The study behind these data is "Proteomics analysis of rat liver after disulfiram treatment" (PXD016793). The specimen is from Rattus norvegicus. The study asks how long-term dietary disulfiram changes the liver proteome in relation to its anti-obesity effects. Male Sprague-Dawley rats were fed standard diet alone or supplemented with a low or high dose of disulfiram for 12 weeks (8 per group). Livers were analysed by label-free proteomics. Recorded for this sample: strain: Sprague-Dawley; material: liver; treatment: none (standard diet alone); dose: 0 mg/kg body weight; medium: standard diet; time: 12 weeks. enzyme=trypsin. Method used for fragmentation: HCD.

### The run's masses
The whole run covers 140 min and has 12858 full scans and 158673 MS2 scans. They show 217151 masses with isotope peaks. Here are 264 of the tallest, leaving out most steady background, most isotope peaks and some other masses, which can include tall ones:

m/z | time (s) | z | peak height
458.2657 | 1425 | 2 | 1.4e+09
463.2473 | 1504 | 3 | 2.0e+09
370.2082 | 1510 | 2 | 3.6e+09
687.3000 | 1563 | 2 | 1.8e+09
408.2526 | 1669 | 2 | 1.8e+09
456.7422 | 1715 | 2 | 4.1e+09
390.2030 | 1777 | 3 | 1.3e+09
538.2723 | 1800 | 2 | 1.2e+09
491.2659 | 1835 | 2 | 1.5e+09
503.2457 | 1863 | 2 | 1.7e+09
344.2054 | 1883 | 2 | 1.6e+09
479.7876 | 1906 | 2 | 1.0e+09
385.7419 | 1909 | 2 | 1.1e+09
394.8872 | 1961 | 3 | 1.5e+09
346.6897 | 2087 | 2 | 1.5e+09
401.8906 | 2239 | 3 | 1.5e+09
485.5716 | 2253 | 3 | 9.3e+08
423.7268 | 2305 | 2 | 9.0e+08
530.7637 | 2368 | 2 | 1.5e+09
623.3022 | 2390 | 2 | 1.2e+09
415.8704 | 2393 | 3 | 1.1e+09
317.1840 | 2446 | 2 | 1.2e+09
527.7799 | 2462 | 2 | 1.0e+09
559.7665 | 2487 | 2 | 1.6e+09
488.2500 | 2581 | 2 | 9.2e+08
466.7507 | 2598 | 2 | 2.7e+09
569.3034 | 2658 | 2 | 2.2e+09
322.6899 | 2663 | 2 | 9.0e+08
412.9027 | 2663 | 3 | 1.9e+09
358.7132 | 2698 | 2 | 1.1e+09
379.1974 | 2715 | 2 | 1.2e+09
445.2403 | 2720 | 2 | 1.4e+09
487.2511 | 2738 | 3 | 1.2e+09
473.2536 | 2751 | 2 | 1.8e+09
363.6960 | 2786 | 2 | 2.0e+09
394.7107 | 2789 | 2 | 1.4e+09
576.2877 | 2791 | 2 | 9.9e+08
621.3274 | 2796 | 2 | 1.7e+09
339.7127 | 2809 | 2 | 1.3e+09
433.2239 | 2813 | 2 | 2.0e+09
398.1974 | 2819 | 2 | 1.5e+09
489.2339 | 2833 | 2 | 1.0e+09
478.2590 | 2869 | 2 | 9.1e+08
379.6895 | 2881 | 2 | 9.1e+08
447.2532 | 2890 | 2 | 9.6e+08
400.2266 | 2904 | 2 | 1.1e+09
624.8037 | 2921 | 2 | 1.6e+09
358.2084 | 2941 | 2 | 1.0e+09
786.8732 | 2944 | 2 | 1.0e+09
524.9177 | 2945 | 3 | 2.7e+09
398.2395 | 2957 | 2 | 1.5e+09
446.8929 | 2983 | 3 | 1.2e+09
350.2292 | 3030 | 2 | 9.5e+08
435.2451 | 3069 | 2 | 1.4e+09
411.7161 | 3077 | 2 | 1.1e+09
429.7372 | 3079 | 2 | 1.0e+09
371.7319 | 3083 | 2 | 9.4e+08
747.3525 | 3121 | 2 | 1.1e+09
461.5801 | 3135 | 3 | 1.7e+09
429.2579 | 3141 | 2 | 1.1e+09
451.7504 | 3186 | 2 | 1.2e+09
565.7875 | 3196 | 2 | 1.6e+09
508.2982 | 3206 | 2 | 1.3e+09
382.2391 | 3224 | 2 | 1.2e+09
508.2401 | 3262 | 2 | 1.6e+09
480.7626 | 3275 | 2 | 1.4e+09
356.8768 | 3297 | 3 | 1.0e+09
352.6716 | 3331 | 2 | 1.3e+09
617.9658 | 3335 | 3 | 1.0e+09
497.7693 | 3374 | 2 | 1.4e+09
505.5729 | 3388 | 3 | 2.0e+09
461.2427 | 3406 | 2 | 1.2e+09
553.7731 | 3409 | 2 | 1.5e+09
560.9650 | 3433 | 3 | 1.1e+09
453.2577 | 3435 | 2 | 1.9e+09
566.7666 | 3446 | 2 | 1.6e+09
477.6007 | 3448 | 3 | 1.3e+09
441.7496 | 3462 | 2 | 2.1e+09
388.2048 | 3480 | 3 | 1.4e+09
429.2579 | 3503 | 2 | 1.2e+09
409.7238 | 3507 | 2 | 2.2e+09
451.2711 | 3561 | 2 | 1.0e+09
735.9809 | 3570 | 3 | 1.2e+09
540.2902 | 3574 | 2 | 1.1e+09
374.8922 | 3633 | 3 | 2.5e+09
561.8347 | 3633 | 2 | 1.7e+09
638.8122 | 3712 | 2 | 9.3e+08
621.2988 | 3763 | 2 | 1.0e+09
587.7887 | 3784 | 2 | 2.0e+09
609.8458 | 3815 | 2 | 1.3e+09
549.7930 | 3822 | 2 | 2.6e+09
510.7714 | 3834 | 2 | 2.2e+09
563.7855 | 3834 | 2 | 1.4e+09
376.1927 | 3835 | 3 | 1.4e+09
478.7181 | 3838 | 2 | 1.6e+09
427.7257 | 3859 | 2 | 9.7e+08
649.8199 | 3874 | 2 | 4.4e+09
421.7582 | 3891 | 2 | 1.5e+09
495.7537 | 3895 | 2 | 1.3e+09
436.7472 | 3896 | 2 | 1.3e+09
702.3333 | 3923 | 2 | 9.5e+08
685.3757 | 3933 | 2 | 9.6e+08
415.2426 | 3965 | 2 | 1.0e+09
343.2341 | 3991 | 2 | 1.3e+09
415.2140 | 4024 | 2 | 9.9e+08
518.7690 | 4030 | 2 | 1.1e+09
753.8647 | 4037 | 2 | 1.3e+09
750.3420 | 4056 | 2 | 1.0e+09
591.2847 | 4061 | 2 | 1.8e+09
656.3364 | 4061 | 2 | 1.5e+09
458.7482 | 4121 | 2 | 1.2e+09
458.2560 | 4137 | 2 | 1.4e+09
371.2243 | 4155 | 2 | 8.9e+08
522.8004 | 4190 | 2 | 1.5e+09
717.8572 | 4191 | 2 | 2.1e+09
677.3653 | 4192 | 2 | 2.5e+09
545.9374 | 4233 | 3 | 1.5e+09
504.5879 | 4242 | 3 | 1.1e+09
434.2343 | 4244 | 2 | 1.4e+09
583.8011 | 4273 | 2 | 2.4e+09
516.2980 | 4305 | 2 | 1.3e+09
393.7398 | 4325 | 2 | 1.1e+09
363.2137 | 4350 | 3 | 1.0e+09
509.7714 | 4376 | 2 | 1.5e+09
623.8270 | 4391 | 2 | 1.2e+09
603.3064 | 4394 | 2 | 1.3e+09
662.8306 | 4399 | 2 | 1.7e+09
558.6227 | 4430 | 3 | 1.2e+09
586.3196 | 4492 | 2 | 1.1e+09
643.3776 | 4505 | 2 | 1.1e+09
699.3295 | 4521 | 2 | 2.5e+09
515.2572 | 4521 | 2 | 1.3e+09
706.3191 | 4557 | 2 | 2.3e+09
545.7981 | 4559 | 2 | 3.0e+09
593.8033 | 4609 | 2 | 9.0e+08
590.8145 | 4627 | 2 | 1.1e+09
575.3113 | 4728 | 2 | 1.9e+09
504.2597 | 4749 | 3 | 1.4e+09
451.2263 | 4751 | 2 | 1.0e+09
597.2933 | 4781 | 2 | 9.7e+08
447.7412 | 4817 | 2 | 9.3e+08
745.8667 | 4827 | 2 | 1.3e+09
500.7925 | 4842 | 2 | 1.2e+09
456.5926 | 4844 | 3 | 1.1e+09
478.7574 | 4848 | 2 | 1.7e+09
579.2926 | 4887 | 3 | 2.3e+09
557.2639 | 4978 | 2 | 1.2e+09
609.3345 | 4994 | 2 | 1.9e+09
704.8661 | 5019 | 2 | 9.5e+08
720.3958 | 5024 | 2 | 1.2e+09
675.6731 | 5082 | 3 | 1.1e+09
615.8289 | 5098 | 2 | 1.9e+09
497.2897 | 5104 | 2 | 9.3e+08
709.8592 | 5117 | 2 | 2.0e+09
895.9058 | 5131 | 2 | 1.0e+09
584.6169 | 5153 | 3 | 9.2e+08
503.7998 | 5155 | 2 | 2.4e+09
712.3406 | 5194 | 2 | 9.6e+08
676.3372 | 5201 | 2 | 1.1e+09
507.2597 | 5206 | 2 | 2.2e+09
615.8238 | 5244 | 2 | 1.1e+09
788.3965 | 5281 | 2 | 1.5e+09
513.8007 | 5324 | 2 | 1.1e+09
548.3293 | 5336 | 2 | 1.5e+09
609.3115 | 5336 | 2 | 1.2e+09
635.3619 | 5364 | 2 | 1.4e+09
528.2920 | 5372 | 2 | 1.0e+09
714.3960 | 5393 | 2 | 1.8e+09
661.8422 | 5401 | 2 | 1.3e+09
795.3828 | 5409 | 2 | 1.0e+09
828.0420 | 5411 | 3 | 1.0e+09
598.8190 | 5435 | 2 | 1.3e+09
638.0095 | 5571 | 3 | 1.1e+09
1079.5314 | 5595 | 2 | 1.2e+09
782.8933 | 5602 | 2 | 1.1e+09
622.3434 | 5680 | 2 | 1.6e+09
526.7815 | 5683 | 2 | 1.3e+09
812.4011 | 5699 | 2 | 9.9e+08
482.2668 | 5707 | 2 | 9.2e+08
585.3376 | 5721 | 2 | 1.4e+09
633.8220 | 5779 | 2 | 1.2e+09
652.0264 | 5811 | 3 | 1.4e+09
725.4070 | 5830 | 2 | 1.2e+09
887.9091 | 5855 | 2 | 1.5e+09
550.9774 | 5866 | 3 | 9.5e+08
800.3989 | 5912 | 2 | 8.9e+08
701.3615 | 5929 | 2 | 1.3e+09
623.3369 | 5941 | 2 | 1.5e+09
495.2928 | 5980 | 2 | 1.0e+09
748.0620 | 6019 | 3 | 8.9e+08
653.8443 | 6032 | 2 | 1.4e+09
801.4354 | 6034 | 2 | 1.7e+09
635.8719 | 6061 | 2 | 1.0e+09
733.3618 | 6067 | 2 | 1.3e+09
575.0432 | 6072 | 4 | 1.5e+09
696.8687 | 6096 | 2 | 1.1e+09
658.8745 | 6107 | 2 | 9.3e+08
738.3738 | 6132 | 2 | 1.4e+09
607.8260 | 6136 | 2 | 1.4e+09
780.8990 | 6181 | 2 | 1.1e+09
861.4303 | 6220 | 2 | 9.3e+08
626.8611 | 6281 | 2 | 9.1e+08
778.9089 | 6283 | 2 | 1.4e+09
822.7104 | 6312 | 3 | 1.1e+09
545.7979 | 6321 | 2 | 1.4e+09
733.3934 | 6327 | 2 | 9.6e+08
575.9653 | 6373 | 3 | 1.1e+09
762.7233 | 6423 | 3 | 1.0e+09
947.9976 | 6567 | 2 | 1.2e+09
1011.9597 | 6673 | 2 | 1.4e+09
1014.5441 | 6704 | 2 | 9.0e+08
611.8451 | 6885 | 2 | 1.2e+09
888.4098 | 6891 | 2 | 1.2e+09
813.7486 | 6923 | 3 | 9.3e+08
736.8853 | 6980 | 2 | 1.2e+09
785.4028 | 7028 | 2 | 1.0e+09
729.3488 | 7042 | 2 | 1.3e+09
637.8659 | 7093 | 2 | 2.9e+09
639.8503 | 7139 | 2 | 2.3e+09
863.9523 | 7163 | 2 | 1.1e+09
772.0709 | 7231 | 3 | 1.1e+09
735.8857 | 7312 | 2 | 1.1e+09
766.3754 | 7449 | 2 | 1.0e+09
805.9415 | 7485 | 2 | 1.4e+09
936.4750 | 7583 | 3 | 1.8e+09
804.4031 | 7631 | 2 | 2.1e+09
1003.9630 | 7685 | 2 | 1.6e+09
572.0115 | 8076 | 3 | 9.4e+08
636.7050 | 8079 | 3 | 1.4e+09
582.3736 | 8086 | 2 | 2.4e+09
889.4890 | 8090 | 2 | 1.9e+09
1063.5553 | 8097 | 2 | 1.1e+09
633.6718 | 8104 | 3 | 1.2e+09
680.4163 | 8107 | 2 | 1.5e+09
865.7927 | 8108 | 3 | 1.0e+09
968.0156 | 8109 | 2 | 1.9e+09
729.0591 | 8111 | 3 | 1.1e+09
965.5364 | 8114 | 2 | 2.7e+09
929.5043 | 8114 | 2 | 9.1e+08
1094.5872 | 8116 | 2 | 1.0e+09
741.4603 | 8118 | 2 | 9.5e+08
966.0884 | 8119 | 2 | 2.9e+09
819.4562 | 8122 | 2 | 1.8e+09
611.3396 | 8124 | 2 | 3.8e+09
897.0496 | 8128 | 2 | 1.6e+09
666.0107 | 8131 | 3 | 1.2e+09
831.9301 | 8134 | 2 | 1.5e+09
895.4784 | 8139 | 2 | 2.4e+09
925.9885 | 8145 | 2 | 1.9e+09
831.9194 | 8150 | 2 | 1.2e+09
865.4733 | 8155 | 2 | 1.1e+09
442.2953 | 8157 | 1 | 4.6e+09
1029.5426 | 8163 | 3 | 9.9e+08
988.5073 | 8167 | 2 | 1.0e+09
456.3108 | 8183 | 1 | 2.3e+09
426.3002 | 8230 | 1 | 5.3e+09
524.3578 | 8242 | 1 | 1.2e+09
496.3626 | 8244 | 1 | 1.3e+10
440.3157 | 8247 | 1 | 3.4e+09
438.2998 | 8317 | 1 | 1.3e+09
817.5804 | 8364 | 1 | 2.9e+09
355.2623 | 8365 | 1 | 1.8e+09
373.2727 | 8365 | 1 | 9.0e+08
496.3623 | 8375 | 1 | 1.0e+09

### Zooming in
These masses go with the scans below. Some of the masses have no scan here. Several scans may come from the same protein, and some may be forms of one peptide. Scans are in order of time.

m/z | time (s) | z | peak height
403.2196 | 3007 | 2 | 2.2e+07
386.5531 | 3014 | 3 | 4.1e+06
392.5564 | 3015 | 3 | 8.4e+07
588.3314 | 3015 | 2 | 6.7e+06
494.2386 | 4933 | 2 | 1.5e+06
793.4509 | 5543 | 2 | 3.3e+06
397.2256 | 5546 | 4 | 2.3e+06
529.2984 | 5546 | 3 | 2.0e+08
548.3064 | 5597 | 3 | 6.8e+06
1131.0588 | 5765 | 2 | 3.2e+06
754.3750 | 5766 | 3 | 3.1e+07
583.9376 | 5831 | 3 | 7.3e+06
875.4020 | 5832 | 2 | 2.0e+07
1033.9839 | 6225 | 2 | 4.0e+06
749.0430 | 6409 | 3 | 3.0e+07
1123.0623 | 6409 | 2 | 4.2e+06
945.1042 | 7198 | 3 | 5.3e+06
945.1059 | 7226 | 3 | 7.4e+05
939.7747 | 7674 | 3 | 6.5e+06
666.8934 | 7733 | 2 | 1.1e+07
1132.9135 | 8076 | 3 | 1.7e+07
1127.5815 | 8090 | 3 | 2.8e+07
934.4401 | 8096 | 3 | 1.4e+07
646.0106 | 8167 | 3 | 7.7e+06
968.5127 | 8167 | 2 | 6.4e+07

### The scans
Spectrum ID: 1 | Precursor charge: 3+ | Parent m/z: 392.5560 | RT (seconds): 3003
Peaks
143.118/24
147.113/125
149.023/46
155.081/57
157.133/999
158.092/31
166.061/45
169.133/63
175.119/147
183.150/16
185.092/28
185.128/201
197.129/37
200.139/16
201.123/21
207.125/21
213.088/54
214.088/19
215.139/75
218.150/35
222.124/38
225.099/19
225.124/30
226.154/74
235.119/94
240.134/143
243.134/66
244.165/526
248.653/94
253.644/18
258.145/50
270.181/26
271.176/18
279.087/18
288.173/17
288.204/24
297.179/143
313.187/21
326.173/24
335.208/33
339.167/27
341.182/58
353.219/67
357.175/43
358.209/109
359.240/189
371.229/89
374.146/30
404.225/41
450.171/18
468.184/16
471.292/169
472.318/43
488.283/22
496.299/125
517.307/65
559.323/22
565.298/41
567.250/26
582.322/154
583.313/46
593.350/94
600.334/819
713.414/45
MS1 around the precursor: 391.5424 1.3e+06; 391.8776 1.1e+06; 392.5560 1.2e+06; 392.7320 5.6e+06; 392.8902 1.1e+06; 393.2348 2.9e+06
Peptide call: EKIPDPHALR
Chance of being right: 99%
Runners-up: none found
Peak identities:
175.119	y1
288.204	y2
359.240	y3
496.299	y4
248.653	y4^2+
593.350	y5
297.179	y5^2+
258.145	b2
371.229	b3
583.313	b5
158.092	y1-NH3
271.176	y2-NH3
240.134	b2-H2O
353.219	b3-H2O
565.298	b5-H2O
326.173	internal IPD

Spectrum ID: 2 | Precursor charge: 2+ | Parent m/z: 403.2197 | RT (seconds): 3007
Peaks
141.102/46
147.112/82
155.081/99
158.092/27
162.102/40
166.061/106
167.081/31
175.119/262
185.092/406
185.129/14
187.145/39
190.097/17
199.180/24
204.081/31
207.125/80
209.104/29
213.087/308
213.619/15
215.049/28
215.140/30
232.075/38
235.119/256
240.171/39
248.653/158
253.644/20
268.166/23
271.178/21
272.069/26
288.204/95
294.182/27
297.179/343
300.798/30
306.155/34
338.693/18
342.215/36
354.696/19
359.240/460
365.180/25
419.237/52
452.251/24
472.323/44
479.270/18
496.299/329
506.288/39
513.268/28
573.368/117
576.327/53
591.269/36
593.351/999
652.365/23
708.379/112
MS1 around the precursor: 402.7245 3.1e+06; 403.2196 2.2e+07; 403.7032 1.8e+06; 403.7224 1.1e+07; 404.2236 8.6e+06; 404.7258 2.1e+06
Compared with scan 1, the neutral mass is about 370.22 Da lighter. Shared peaks include that scan's y1, y2, y3, y4, y4^2+, y5 and y5^2+. Moved by the same mass: that scan's b5 to 213.087 (b2 here).
Peptide call: PDPHALR
Chance of being right: 99%
Runners-up: none found
Peak identities:
175.119	y1
288.204	y2
359.240	y3
496.299	y4
248.653	y4^2+
593.351	y5
297.179	y5^2+
708.379	y6
354.696	y6^2+
213.087	b2
158.092	y1-NH3
271.178	y2-NH3
342.215	y3-NH3
479.270	y4-NH3
576.327	y5-NH3
185.092	a2
185.129	internal AL
207.125	internal PH-CO
209.104	internal HA
235.119	internal PH
306.155	internal PHA
419.237	internal PHAL

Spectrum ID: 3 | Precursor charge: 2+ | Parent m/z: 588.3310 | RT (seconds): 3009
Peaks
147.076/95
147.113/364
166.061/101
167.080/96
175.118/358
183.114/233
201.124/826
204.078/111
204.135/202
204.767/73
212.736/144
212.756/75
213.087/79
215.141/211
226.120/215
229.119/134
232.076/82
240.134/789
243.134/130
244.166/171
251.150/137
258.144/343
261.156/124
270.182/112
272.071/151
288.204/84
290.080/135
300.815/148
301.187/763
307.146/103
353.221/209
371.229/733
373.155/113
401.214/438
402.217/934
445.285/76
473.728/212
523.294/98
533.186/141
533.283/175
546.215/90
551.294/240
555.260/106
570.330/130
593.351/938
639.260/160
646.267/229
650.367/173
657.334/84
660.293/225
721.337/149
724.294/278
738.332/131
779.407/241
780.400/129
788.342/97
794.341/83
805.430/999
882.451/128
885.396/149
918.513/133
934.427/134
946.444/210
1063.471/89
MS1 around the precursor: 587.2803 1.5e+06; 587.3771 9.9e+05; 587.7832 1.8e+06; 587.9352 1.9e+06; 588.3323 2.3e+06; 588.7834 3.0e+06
The same neutral mass as scan 1, at another charge and at about the same time. Shared peaks include that scan's b2, b3, y1, y2 and y5.
Peptide call: EKIPDPHALR
Chance of being right: 95%
Runners-up: none found
Peak identities:
175.118	y1
288.204	y2
593.351	y5
805.430	y7
918.513	y8
258.144	b2
371.229	b3
240.134	b2-H2O
353.221	b3-H2O

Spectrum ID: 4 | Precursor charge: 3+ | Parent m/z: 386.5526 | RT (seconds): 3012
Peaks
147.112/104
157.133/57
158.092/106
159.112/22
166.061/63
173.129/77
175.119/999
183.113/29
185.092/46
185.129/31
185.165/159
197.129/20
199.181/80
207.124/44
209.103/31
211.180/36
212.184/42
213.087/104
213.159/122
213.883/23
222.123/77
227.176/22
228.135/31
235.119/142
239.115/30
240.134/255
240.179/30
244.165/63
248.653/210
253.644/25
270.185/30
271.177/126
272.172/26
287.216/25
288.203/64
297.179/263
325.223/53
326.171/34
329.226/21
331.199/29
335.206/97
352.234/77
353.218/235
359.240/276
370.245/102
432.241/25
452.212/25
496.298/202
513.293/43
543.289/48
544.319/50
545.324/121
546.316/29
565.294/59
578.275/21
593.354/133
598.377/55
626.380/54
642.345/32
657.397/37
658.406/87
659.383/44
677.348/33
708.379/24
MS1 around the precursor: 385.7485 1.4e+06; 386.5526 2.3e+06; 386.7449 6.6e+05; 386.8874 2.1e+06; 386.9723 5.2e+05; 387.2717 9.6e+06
Relative to scan 1, the neutral mass is about 18.01 Da lighter. Shared peaks include that scan's y1, y2, y3, y4, y4^2+, y5 and y5^2+. Shifted by that mass: scan 1's b2 to 240.134, b3 to 353.218, b5 to 565.294.
Peptide call: (-18.01)-EKIPDPHALR
Chance of being right: 70%
Runners-up: none found
Peak identities:
175.119	y1
288.203	y2
359.240	y3
496.298	y4
248.653	y4^2+
593.354	y5
297.179	y5^2+
708.379	y6
240.134	b2
353.218	b3
565.294	b5
158.092	y1-NH3
271.177	y2-NH3
222.123	b2-H2O
335.206	b3-H2O
325.223	a3
157.133	internal AL-CO
185.092	internal PD-CO
185.129	internal AL
207.124	internal PH-CO
209.103	internal HA
213.087	internal PD
235.119	internal PH
326.171	internal IPD

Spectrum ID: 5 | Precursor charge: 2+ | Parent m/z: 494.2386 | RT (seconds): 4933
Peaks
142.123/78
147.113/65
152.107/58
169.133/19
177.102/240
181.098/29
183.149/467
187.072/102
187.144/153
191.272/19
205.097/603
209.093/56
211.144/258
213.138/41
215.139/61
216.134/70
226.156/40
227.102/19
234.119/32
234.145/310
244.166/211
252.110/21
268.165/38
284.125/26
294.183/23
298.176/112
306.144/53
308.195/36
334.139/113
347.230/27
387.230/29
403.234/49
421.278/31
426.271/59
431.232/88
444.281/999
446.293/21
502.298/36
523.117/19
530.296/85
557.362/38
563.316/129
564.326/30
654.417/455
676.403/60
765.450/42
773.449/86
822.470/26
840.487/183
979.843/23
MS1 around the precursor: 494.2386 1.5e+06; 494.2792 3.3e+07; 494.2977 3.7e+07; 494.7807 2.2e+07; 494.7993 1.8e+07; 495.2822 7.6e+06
Peptide call: EGDPNQLSK
Chance of being right: 35%
Runners-up: none found
Peak identities:
147.113	y1
234.145	y2
347.230	y3
187.072	b2
216.134	y2-H2O
Another precursor seems to contribute: FGEPIPISK (2+, m/z 494.28): b2 205.097, b3 334.139, y4 444.281, y5 557.362, y6 654.417, y8 840.487

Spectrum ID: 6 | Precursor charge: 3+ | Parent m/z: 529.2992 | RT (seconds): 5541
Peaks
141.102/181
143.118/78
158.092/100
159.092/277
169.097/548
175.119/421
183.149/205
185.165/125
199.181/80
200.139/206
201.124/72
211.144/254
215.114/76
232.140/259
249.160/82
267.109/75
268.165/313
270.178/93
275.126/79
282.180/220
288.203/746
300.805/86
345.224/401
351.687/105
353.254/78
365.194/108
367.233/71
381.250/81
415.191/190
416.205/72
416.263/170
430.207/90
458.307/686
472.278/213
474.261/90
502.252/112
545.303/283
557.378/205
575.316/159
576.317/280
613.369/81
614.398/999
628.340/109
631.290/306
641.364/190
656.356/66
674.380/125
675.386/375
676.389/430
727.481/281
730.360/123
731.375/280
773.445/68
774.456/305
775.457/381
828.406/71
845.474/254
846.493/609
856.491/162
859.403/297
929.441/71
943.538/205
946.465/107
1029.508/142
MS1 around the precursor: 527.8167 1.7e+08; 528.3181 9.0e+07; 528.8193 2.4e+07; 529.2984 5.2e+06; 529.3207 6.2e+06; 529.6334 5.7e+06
Peptide call: NLHHEVELGVLLGR
Chance of being right: 99%
Runners-up: none found
Peak identities:
175.119	y1
232.140	y2
345.224	y3
458.307	y4
557.378	y5
614.398	y6
727.481	y7
365.194	b3
502.252	b4
631.290	b5
730.360	b6
859.403	b7
430.207	b7^2+
1029.508	b9
158.092	y1-NH3
215.114	y2-NH3
200.139	a2
Another precursor seems to contribute: LPAVVTADLR (2+, m/z 527.82): b2 211.144, b3 282.180, y2 288.203, b4 381.250, y5 575.316, y6 674.380, y7 773.445

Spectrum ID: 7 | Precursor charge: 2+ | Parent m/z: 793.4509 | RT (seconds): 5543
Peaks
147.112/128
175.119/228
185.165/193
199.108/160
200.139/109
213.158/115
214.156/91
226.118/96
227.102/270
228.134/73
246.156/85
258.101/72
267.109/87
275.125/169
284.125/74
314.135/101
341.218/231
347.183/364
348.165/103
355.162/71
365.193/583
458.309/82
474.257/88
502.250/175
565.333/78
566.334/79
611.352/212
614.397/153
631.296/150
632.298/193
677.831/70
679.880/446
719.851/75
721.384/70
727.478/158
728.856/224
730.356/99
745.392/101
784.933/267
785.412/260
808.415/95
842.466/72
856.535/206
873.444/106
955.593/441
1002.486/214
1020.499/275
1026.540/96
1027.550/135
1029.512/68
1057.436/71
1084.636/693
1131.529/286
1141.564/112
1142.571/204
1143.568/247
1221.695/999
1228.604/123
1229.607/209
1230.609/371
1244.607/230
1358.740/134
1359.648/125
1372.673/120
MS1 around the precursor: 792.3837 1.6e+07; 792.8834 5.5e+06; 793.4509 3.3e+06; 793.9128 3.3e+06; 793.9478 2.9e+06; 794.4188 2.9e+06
The same neutral mass as scan 6, in a different charge state and at about the same time. The peaks in common include scan 6's b4, b5, b6, b9, y1, y4, y6 and y7.
Peptide call: NLHHEVELGVLLGR
Chance of being right: 90%
Runners-up: none found
Peak identities:
175.119	y1
458.309	y4
614.397	y6
727.478	y7
856.535	y8
955.593	y9
1084.636	y10
1221.695	y11
611.352	y11^2+
1358.740	y12
679.880	y12^2+
228.134	b2
365.193	b3
502.250	b4
631.296	b5
730.356	b6
1029.512	b9
347.183	b3-H2O
348.165	b3-NH3
200.139	a2
474.257	a4
784.933	precursor-NH3^2+
267.109	internal HE
275.125	internal HH
Another precursor seems to contribute: IVQLEEQIEQEAR (2+, m/z 792.92): b2 213.158, y2 246.156, b3 341.218, y5 632.298, y7 873.444, y8 1002.486, y9 1131.529, y10 1244.607, y11 1372.673

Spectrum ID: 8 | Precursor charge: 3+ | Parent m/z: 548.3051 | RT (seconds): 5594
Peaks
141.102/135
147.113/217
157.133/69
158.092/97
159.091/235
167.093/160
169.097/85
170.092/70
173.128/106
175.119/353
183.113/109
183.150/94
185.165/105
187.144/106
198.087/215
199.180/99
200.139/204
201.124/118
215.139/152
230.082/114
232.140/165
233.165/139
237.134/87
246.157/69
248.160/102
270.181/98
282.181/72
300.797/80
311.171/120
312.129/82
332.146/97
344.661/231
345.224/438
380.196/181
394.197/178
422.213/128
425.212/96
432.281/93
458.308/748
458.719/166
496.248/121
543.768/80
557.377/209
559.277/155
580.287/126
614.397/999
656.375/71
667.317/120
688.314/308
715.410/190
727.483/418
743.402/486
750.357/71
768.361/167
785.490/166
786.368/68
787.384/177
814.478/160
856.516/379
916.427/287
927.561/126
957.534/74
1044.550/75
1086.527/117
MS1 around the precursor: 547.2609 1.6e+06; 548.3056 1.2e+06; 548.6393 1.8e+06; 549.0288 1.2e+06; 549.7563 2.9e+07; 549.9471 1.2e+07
Peptide call: NLH(+57.02)HEVELGVLLGR
Chance of being right: 40%
Runners-up: (+57.02)-NLHHEVELGVLLGR (30%)
Localization is not certain.
Peak identities (top candidate):
175.119	y1
232.140	y2
345.224	y3
458.308	y4
557.377	y5
614.397	y6
727.483	y7
856.516	y8
422.213	b3
559.277	b4
688.314	b5
344.661	b5^2+
787.384	b6
394.197	b6^2+
916.427	b7
458.719	b7^2+
1086.527	b9
543.768	b9^2+
158.092	y1-NH3
200.139	a2
270.181	internal LGV
332.146	internal H(+57.02)H

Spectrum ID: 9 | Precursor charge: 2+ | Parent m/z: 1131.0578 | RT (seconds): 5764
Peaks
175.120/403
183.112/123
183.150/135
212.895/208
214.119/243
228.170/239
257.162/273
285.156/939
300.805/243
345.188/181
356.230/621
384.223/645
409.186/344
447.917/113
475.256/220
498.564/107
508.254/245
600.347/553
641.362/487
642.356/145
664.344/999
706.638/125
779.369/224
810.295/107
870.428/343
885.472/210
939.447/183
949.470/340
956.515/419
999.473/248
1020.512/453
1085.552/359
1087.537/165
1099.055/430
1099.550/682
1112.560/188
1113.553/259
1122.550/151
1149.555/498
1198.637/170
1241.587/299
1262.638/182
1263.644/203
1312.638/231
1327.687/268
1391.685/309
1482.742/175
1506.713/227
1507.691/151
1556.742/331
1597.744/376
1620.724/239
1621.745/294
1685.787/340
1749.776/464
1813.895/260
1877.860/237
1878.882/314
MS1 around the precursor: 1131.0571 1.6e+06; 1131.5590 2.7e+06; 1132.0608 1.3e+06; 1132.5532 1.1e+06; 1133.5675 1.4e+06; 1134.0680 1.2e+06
Peptide call: GVGAVKENDEIEAGIDGVVSM(+15.99)R
Chance of being right: 99%
Runners-up: none found
Peak identities:
175.120	y1
409.186	y3
508.254	y4
664.344	y6
779.369	y7
949.470	y9
1020.512	y10
1149.555	y11
1262.638	y12
1391.685	y13
1506.713	y14
1749.776	y16
1877.860	y17
939.447	y17^2+
214.119	b3
285.156	b4
384.223	b5
641.362	b7
870.428	b9
999.473	b10
1112.560	b11
1241.587	b12
1312.638	b13
1482.742	b15
1597.744	b16
345.188	y3-CH4SO
600.347	y6-CH4SO
885.472	y9-CH4SO
956.515	y10-CH4SO
1085.552	y11-CH4SO
1198.637	y12-CH4SO
1327.687	y13-CH4SO
1556.742	y15-CH4SO
1685.787	y16-CH4SO
1813.895	y17-CH4SO
257.162	a4
356.230	a5
1099.055	precursor-CH4SO^2+
1122.550	precursor-NH3^2+
228.170	internal VK
1099.550	precursor-CH4SO^2+ M+1
1113.553	b11 M+1
1263.644	y12 M+1

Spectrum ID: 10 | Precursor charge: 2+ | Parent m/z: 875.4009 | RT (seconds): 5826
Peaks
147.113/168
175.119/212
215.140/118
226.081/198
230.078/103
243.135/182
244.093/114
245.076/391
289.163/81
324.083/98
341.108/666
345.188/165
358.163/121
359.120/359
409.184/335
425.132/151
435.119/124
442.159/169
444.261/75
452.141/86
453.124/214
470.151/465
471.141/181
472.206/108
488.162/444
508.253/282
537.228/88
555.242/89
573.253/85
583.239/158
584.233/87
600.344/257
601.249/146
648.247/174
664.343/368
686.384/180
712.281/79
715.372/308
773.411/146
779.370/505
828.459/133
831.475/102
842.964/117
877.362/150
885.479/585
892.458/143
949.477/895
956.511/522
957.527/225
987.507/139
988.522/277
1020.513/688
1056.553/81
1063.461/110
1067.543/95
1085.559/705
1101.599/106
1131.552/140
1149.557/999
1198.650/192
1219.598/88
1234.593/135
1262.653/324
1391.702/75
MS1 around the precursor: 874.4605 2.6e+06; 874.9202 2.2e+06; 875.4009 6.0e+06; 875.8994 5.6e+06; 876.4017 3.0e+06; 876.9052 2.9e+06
Compared with scan 9, this peptide measures about 511.31 Da lighter. Shared peaks include that scan's y4, y6, y7, y9, y10, y11, y12 and y13. Moved by the same mass: scan 9's b9 to 359.120 (b3 here), b10 to 488.162 (b4 here), b11 to 601.249 (b5 here).
Peptide call: ENDEIEAGIDGVVSM(+15.99)R
Chance of being right: 99%
Runners-up: none found
Peak identities:
175.119	y1
409.184	y3
508.253	y4
664.343	y6
779.370	y7
892.458	y8
949.477	y9
1020.513	y10
1149.557	y11
1262.653	y12
1391.702	y13
244.093	b2
359.120	b3
488.162	b4
601.249	b5
345.188	y3-CH4SO
600.344	y6-CH4SO
715.372	y7-CH4SO
828.459	y8-CH4SO
885.479	y9-CH4SO
956.511	y10-CH4SO
1085.559	y11-CH4SO
1131.552	y11-H2O
1198.650	y12-CH4SO
226.081	b2-H2O
341.108	b3-H2O
470.151	b4-H2O
471.141	b4-NH3
583.239	b5-H2O
712.281	b6-H2O
573.253	a5
215.140	internal EI-CO
230.078	internal ND
243.135	internal EI
245.076	internal DE
358.163	internal DEI
472.206	internal NDEI

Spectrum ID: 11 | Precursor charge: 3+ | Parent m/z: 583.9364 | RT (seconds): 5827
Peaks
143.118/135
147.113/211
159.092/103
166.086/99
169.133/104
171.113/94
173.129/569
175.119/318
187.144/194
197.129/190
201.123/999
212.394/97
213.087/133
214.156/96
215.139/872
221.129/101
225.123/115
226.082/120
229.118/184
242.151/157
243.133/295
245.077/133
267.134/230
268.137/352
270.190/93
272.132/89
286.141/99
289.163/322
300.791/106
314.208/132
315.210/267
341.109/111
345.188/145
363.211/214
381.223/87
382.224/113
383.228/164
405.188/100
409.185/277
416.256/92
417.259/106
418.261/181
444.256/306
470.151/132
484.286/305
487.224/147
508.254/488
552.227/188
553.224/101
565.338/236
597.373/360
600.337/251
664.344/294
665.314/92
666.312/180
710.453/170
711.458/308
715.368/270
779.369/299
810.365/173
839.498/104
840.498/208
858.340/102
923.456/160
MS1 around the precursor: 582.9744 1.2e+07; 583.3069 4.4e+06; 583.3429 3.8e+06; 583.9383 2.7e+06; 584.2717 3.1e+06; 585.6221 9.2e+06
The same neutral mass as scan 10, in a different charge state and at about the same time. Recurring here: scan 10's y1, y3, y4, y6 and y7.
Peptide call: ENDEIEAGIDGVVSM(+15.99)R
Chance of being right: 90%
Runners-up: none found
Peak identities:
175.119	y1
409.185	y3
508.254	y4
664.344	y6
779.369	y7
858.340	b8
345.188	y3-CH4SO
444.256	y4-CH4SO
715.368	y7-CH4SO
226.082	b2-H2O
341.109	b3-H2O
470.151	b4-H2O

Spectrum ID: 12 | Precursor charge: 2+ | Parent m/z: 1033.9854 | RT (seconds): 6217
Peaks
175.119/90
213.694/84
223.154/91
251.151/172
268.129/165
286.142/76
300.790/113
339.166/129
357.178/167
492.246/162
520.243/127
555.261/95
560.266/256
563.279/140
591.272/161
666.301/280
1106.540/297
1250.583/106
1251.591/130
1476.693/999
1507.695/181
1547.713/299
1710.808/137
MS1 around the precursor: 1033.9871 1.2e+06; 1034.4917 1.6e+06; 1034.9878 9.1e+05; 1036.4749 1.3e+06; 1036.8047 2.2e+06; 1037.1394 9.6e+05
Peptide call: PSTAYAPEGSPVLMPAYC(+57.02)R
Chance of being right: 90%
Runners-up: none found
Peak identities:
175.119	y1
666.301	y5
1106.540	y9
1250.583	y11
1476.693	y13
1547.713	y14
1710.808	y15
286.142	b3
357.178	b4
520.243	b5
591.272	b6
268.129	b3-H2O
339.166	b4-H2O
492.246	a5
563.279	a6
1251.591	y11 M+1

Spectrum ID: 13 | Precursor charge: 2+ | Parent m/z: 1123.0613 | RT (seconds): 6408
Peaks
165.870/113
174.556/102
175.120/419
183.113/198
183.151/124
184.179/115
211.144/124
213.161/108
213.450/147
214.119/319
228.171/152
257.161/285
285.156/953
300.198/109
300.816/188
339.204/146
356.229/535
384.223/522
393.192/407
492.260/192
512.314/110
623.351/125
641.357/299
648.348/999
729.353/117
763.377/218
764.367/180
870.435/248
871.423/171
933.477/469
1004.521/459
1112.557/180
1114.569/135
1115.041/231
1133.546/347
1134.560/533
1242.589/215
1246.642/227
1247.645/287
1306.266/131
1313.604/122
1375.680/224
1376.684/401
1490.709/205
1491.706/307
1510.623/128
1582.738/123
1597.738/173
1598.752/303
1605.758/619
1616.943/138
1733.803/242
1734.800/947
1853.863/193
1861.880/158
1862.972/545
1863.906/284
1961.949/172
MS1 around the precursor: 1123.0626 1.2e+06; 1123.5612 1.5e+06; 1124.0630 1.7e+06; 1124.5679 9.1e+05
Compared with scan 9, the neutral mass is about 15.99 Da lighter. Shared peaks include that scan's b3, b4, b5, b7, b9, b11 and y1. Shifted by that mass: scan 9's y3 to 393.192, y4 to 492.260, y6 to 648.348, y7 to 763.377, y9 to 933.477.
Peptide call: GVGAVKENDEIEAGIDGVVSMR
Chance of being right: 99%
Runners-up: none found
Peak identities:
175.120	y1
393.192	y3
492.260	y4
648.348	y6
763.377	y7
933.477	y9
1004.521	y10
1133.546	y11
1246.642	y12
1375.680	y13
1490.709	y14
1733.803	y16
1861.880	y17
214.119	b3
285.156	b4
384.223	b5
512.314	b6
641.357	b7
870.435	b9
1112.557	b11
623.351	b7-H2O
257.161	a4
356.229	a5
228.171	internal VK
1247.645	y12 M+1
1491.706	y14 M+1

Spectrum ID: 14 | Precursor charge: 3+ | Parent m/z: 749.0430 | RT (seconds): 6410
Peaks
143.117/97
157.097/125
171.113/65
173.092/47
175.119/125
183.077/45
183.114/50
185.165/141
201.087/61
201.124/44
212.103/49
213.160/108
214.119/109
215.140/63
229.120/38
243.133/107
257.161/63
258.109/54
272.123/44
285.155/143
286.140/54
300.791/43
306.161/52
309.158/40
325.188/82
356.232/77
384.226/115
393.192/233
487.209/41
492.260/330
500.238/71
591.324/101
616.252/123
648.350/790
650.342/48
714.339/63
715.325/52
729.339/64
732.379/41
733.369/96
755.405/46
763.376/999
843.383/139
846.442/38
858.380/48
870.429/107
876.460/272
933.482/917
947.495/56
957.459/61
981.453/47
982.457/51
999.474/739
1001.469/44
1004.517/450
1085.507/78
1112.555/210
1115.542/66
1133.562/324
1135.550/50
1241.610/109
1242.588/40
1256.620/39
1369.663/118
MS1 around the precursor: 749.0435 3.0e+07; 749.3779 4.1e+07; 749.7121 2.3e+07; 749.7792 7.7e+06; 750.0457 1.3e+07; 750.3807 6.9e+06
The same neutral mass as scan 13, at another charge and at about the same time. Shared peaks include that scan's y1, y3, y4, y6, y7, y9, y10 and y11.
Peptide call: GVGAVKENDEIEAGIDGVVSMR
Chance of being right: 99%
Runners-up: none found
Peak identities:
175.119	y1
306.161	y2
393.192	y3
492.260	y4
591.324	y5
648.350	y6
763.376	y7
876.460	y8
933.482	y9
1004.517	y10
1133.562	y11
157.097	b2
214.119	b3
285.155	b4
384.226	b5
755.405	b8
870.429	b9
999.474	b10
500.238	b10^2+
1112.555	b11
1241.610	b12
1369.663	b14
1115.542	y11-H2O
981.453	b10-H2O
982.457	b10-NH3
733.369	b15-NH3^2+
257.161	a4
356.232	a5
143.117	internal AV-CO
171.113	internal AV
173.092	internal EA-CO
183.077	internal EA-H2O
201.087	internal EA
201.124	internal ID-CO
215.140	internal EI-CO
229.120	internal ID
243.133	internal EI
258.109	internal EAG
272.123	internal DGV
286.140	internal GID

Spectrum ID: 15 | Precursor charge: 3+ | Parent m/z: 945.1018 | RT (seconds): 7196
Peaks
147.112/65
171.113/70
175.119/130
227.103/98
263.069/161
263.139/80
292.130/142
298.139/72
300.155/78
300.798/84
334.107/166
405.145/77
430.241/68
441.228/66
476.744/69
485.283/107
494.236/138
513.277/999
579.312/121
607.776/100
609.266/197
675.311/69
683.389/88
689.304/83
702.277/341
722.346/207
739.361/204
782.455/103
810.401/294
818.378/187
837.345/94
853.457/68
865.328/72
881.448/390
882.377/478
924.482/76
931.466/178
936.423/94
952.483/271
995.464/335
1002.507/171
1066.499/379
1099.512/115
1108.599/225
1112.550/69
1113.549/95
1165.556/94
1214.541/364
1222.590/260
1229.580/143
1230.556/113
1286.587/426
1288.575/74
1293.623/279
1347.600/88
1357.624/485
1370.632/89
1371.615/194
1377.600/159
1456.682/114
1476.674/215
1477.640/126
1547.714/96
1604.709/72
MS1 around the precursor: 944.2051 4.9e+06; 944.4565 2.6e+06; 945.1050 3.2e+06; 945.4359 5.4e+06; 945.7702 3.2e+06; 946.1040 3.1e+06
Peptide call: RGEAVPEAAAM(+15.99)DYVAGYALC(+57.02)LDM(+15.99)TAR
Chance of being right: 99%
Runners-up: none found
Peak identities:
175.119	y1
494.236	y4
609.266	y5
722.346	y6
882.377	y7
995.464	y8
1066.499	y9
1229.580	y10
1286.587	y11
1357.624	y12
1456.682	y13
513.277	b5
739.361	b7
810.401	b8
881.448	b9
441.228	b9^2+
952.483	b10
476.744	b10^2+
1099.512	b11
1214.541	b12
607.776	b12^2+
1377.600	b13
689.304	b13^2+
1476.674	b14
1547.714	b15
1604.709	b16
430.241	y4-CH4SO
818.378	y7-CH4SO
931.466	y8-CH4SO
1002.507	y9-CH4SO
1222.590	y11-CH4SO
1293.623	y12-CH4SO
485.283	a5
924.482	a10
171.113	internal AV
227.103	internal PE
263.069	internal M(+15.99)D
292.130	internal AGY
298.139	internal PEA
300.155	internal EAV
334.107	internal AM(+15.99)D
405.145	internal AAM(+15.99)D
Another precursor seems to contribute: VYVIAHVPVGYLPYATK (2+, m/z 945.53): y1 147.112, b2 263.139, y5 579.312, b6 683.389, b7 782.455, y10 1108.599

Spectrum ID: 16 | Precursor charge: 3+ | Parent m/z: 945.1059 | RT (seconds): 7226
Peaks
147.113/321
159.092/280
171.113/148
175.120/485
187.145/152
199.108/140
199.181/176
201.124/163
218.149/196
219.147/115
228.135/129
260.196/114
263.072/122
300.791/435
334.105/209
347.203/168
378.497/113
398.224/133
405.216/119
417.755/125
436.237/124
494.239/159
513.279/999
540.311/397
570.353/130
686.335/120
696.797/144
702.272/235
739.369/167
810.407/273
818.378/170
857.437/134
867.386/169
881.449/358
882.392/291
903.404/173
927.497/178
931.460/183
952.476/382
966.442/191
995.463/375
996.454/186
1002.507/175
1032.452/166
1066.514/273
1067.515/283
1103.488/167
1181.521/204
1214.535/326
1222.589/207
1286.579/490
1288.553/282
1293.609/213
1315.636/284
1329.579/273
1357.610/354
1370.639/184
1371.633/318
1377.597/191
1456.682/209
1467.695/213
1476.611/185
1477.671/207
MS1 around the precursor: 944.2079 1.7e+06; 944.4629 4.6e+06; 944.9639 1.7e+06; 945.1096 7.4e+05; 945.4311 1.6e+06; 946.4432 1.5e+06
The same precursor as scan 15. Shared peaks include that scan's y1, y4, y7, y8, y9, y11, y12 and y13.
Peptide call: RGEAVPEAAAM(+15.99)DYVAGYALC(+57.02)LDM(+15.99)TAR
Chance of being right: 99%
Runners-up: none found
Peak identities:
175.120	y1
347.203	y3
494.239	y4
882.392	y7
995.463	y8
1066.514	y9
1286.579	y11
1357.610	y12
1456.682	y13
513.279	b5
739.369	b7
810.407	b8
881.449	b9
952.476	b10
1214.535	b12
1377.597	b13
818.378	y7-CH4SO
931.460	y8-CH4SO
1002.507	y9-CH4SO
1222.589	y11-CH4SO
1103.488	y20-H2O^2+
228.135	internal VAG
334.105	internal AM(+15.99)D
1067.515	y9 M+1

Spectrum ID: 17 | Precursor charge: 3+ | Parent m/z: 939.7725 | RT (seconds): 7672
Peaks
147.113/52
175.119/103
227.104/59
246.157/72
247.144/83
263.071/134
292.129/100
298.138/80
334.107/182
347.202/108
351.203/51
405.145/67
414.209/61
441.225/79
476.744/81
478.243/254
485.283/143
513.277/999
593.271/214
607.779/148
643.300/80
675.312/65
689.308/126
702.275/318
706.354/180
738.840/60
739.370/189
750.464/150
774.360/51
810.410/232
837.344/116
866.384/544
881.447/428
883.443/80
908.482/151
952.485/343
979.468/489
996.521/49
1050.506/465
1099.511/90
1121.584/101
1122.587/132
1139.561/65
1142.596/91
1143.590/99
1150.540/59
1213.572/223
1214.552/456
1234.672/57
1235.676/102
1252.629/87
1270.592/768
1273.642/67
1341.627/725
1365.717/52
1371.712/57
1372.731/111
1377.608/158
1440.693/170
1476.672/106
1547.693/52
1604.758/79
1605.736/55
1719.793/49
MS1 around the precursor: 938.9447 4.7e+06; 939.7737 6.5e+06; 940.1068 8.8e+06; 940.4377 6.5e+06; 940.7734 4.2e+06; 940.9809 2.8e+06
Against scan 15, this peptide measures about 15.99 Da lighter. The peaks in common include scan 15's b10^2+, b11, b12, b12^2+, b13, b13^2+, b14 and y1. Moved by the same mass: that scan's y4 to 478.243, y5 to 593.271, y6 to 706.354, y7 to 866.384, y8 to 979.468.
Peptide call: RGEAVPEAAAM(+15.99)DYVAGYALC(+57.02)LDMTAR
Chance of being right: 99%
Runners-up: none found
Peak identities:
175.119	y1
246.157	y2
347.202	y3
478.243	y4
593.271	y5
706.354	y6
866.384	y7
979.468	y8
1050.506	y9
1213.572	y10
1270.592	y11
1341.627	y12
1440.693	y13
414.209	b4
513.277	b5
739.370	b7
810.410	b8
881.447	b9
441.225	b9^2+
952.485	b10
476.744	b10^2+
1099.511	b11
1214.552	b12
607.779	b12^2+
1377.608	b13
689.308	b13^2+
1476.672	b14
738.840	b14^2+
774.360	b15^2+
1150.540	b12-CH4SO
485.283	a5
227.104	internal PE
263.071	internal M(+15.99)D
292.129	internal AGY
298.138	internal PEA
334.107	internal AM(+15.99)D
405.145	internal AAM(+15.99)D
Another precursor seems to contribute: VFMQHIDVLENSLGFK (2+, m/z 938.99): y1 147.113, b2 247.144, y3 351.203, b5 643.300, y10 1121.584, y11 1234.672

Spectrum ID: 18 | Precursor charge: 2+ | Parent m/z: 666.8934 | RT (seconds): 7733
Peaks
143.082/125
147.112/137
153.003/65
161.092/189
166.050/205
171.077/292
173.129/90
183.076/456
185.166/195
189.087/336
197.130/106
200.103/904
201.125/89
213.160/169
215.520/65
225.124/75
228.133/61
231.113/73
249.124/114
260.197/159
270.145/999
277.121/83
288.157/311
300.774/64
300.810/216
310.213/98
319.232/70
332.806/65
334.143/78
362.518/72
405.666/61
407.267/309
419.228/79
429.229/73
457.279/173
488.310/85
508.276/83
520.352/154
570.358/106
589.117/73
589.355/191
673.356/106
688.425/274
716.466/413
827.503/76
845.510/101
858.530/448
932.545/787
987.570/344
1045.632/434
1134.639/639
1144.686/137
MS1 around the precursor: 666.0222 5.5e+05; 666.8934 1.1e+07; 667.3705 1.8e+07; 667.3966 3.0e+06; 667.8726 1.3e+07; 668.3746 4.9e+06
Peptide call: STVLSEPVLFLK
Chance of being right: 99%
Runners-up: none found
Peak identities:
147.112	y1
260.197	y2
407.267	y3
520.352	y4
716.466	y6
845.510	y7
932.545	y8
1045.632	y9
1144.686	y10
189.087	b2
288.157	b3
827.503	y7-H2O
171.077	b2-H2O
270.145	b3-H2O
161.092	a2
173.129	internal TV-CO
185.166	internal VL-CO
197.130	internal PV
201.125	internal TV
213.160	internal VL
310.213	internal PVL
457.279	internal PVLF

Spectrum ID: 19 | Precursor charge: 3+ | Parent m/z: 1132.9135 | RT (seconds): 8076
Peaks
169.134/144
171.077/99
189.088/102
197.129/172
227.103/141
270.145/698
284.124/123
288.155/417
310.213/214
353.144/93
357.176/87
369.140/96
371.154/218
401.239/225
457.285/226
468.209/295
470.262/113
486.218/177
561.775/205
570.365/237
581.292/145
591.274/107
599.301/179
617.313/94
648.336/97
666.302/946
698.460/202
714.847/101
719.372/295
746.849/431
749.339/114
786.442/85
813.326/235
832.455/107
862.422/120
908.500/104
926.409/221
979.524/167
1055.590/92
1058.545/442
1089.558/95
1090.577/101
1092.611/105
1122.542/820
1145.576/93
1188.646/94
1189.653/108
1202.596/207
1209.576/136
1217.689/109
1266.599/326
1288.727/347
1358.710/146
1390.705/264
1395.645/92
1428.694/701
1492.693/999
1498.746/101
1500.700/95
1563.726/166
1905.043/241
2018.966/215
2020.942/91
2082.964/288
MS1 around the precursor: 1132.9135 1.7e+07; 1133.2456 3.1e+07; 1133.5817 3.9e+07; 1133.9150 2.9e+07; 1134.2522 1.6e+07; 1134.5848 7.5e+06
Peptide call: STVLSEPVLFLKPSTAYAPEGSPVLM(+15.99)PAYC(+57.02)R
Chance of being right: 90%
Runners-up: none found
Peak identities:
666.302	y5
1122.542	y9
561.775	y9^2+
1209.576	y10
1266.599	y11
1395.645	y12
1492.693	y13
746.849	y13^2+
1563.726	y14
2082.964	y19
1390.705	y25^2+
1498.746	y27^2+
189.088	b2
288.155	b3
401.239	b4
617.313	b6
1905.043	b18
749.339	y6-CH4SO
862.422	y7-CH4SO
1058.545	y9-CH4SO
1145.576	y10-CH4SO
1202.596	y11-CH4SO
1428.694	y13-CH4SO
714.847	y13-CH4SO^2+
2018.966	y19-CH4SO
1358.710	y25-CH4SO^2+
171.077	b2-H2O
270.145	b3-H2O
470.262	b5-H2O
599.301	b6-H2O
908.500	b9-H2O
169.134	internal PV-CO
197.129	internal PV
227.103	internal EP
284.124	internal PEG
310.213	internal PVL
357.176	internal PSTA
371.154	internal PEGS
468.209	internal PEGSP
570.365	internal PVLFL
591.274	internal PSTAYA
698.460	internal PVLFLK

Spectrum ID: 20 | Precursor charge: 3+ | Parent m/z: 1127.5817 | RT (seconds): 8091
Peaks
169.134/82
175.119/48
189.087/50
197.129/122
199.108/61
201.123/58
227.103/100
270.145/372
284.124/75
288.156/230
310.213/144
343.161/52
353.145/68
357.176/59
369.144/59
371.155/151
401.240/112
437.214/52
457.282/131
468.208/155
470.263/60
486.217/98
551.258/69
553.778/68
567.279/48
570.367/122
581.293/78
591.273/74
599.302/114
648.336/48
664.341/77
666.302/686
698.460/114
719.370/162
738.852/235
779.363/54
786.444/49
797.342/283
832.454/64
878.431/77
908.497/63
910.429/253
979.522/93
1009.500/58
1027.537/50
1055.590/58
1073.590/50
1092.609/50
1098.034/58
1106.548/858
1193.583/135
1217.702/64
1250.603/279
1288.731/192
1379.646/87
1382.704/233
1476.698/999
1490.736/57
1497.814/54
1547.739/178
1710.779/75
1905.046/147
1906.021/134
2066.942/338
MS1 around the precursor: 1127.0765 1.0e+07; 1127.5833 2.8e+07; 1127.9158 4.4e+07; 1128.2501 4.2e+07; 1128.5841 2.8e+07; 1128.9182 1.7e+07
Against scan 19, the neutral mass is about 16.00 Da lighter. The peaks in common include scan 19's b2, b3, b4, b18 and y5. Shifted by that mass, divided by the ion's charge: that scan's y9 to 1106.548, y9^2+ to 553.778, y10 to 1193.583, y11 to 1250.603, y12 to 1379.646.
Peptide call: STVLSEPVLFLKPSTAYAPEGSPVLMPAYC(+57.02)R
Chance of being right: 99%
Runners-up: none found
Peak identities:
175.119	y1
666.302	y5
797.342	y6
910.429	y7
1009.500	y8
1106.548	y9
553.778	y9^2+
1193.583	y10
1250.603	y11
1379.646	y12
1476.698	y13
738.852	y13^2+
1547.739	y14
1098.034	y20^2+
1382.704	y25^2+
189.087	b2
288.156	b3
401.240	b4
1073.590	b10
1905.046	b18
270.145	b3-H2O
470.263	b5-H2O
599.302	b6-H2O
169.134	internal PV-CO
197.129	internal PV
199.108	internal EP-CO
201.123	internal TV
227.103	internal EP
284.124	internal PEG
310.213	internal PVL
357.176	internal PSTA
371.155	internal PEGS
457.282	internal PVLF
468.208	internal PEGSP
567.279	internal PEGSPV
570.367	internal PVLFL
591.273	internal PSTAYA
698.460	internal PVLFLK

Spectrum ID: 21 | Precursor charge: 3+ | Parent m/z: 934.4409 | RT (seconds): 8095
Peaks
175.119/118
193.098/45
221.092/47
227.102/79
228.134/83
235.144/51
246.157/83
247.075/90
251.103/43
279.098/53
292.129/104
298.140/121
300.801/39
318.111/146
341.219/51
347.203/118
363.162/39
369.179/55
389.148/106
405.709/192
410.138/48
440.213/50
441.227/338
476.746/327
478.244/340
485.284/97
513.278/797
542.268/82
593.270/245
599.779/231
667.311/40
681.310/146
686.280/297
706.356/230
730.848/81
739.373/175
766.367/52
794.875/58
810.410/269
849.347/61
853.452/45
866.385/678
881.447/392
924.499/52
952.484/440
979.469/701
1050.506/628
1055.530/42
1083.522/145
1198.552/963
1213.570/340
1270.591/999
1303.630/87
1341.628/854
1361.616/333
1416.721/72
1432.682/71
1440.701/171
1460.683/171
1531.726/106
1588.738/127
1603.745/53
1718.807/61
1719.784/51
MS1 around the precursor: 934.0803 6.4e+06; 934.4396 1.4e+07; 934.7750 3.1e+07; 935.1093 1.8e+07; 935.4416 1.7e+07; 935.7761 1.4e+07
Relative to scan 17, the neutral mass is about 15.99 Da lighter. Recurring here: scan 17's y6, y7, y8, y9, y10, y11, y12 and y13. Moved by the same mass, divided by the ion's charge: that scan's b11 to 1083.522, b12 to 1198.552, b12^2+ to 599.779, b13 to 1361.616, b13^2+ to 681.310.
Peptide call: RGEAVPEAAAMDYVAGYALC(+57.02)LDMTAR
Chance of being right: 99%
Runners-up: none found
Peak identities:
175.119	y1
246.157	y2
347.203	y3
478.244	y4
593.270	y5
706.356	y6
866.385	y7
979.469	y8
1050.506	y9
1213.570	y10
1270.591	y11
1341.628	y12
1440.701	y13
513.278	b5
739.373	b7
810.410	b8
405.709	b8^2+
881.447	b9
441.227	b9^2+
952.484	b10
476.746	b10^2+
1083.522	b11
542.268	b11^2+
1198.552	b12
599.779	b12^2+
1361.616	b13
681.310	b13^2+
1460.683	b14
730.848	b14^2+
1531.726	b15
766.367	b15^2+
1588.738	b16
794.875	b16^2+
485.284	a5
853.452	a9
1055.530	a11
1432.682	a14
193.098	internal GY-CO
221.092	internal GY
227.102	internal PE
228.134	internal VAG
247.075	internal MD
251.103	internal DY-CO
279.098	internal DY
292.129	internal AGY
298.140	internal PEA
318.111	internal AMD
369.179	internal PEAA
389.148	internal C(+57.02)LD
410.138	internal MDY
440.213	internal PEAAA

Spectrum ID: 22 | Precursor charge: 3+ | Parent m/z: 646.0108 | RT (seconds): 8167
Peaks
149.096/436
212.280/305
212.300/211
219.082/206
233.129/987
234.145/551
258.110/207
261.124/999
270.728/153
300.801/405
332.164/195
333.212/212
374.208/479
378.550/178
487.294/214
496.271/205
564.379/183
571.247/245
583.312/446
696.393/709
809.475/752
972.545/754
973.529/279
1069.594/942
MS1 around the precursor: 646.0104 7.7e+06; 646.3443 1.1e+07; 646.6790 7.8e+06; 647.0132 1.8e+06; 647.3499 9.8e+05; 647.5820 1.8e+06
Peptide call: TSSMIFSIPYIISYVSK
Chance of being right: 99%
Runners-up: none found
Peak identities:
234.145	y2
333.212	y3
496.271	y4
583.312	y5
696.393	y6
809.475	y7
972.545	y8
1069.594	y9
258.110	b3-H2O
233.129	internal PY-CO
261.124	internal PY
332.164	internal SMI
374.208	internal IPY
487.294	internal IPYI

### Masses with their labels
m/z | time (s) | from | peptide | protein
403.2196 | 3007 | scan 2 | PDPHALR | Fahd1
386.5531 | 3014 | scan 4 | (-18.01)-EKIPDPHALR (uncertain) | Fahd1, if the peptide is right
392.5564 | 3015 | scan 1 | EKIPDPHALR | Fahd1
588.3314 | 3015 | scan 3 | EKIPDPHALR | Fahd1
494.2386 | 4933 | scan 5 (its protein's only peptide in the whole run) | EGDPNQLSK (only a guess) | S100g, if the peptide is right (rests on one peptide)
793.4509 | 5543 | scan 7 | NLHHEVELGVLLGR | Fahd1
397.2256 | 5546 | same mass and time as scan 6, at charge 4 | NLHHEVELGVLLGR | Fahd1
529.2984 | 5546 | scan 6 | NLHHEVELGVLLGR | Fahd1
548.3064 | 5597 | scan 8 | NLH(+57.02)HEVELGVLLGR (only a guess) | Fahd1, if the peptide is right
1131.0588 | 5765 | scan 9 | GVGAVKENDEIEAGIDGVVSM(+15.99)R | Fahd1
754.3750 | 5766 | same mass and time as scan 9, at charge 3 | GVGAVKENDEIEAGIDGVVSM(+15.99)R | Fahd1
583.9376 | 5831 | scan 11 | ENDEIEAGIDGVVSM(+15.99)R | Fahd1
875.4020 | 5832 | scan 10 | ENDEIEAGIDGVVSM(+15.99)R | Fahd1
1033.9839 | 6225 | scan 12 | PSTAYAPEGSPVLMPAYC(+57.02)R | Fahd1
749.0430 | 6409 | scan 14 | GVGAVKENDEIEAGIDGVVSMR | Fahd1
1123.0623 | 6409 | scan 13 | GVGAVKENDEIEAGIDGVVSMR | Fahd1
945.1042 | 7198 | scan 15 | RGEAVPEAAAM(+15.99)DYVAGYALC(+57.02)LDM(+15.99)TAR | Fahd1
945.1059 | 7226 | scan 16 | RGEAVPEAAAM(+15.99)DYVAGYALC(+57.02)LDM(+15.99)TAR | Fahd1
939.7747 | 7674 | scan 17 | RGEAVPEAAAM(+15.99)DYVAGYALC(+57.02)LDMTAR | Fahd1
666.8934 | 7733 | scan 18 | STVLSEPVLFLK | Fahd1
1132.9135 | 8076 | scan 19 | STVLSEPVLFLKPSTAYAPEGSPVLM(+15.99)PAYC(+57.02)R | Fahd1
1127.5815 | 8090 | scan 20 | STVLSEPVLFLKPSTAYAPEGSPVLMPAYC(+57.02)R | Fahd1
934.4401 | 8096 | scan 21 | RGEAVPEAAAMDYVAGYALC(+57.02)LDMTAR | Fahd1
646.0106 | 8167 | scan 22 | TSSMIFSIPYIISYVSK | Fahd1
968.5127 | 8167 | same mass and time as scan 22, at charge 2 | TSSMIFSIPYIISYVSK | Fahd1

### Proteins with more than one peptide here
- Scans 1, 2, 3, 6, 7, 9, 10, 11, 12, 13, 14, 15, 16, 17, 18, 19, 20, 21 and 22: 10 peptides of Oxaloacetate tautomerase FAHD1, mitochondrial (Fahd1, Q6AYQ8). These scans cover residues 33-103, 135-144, 159-175 and 192-213 of its 221 residues. Scans 4 and 8 may belong here too.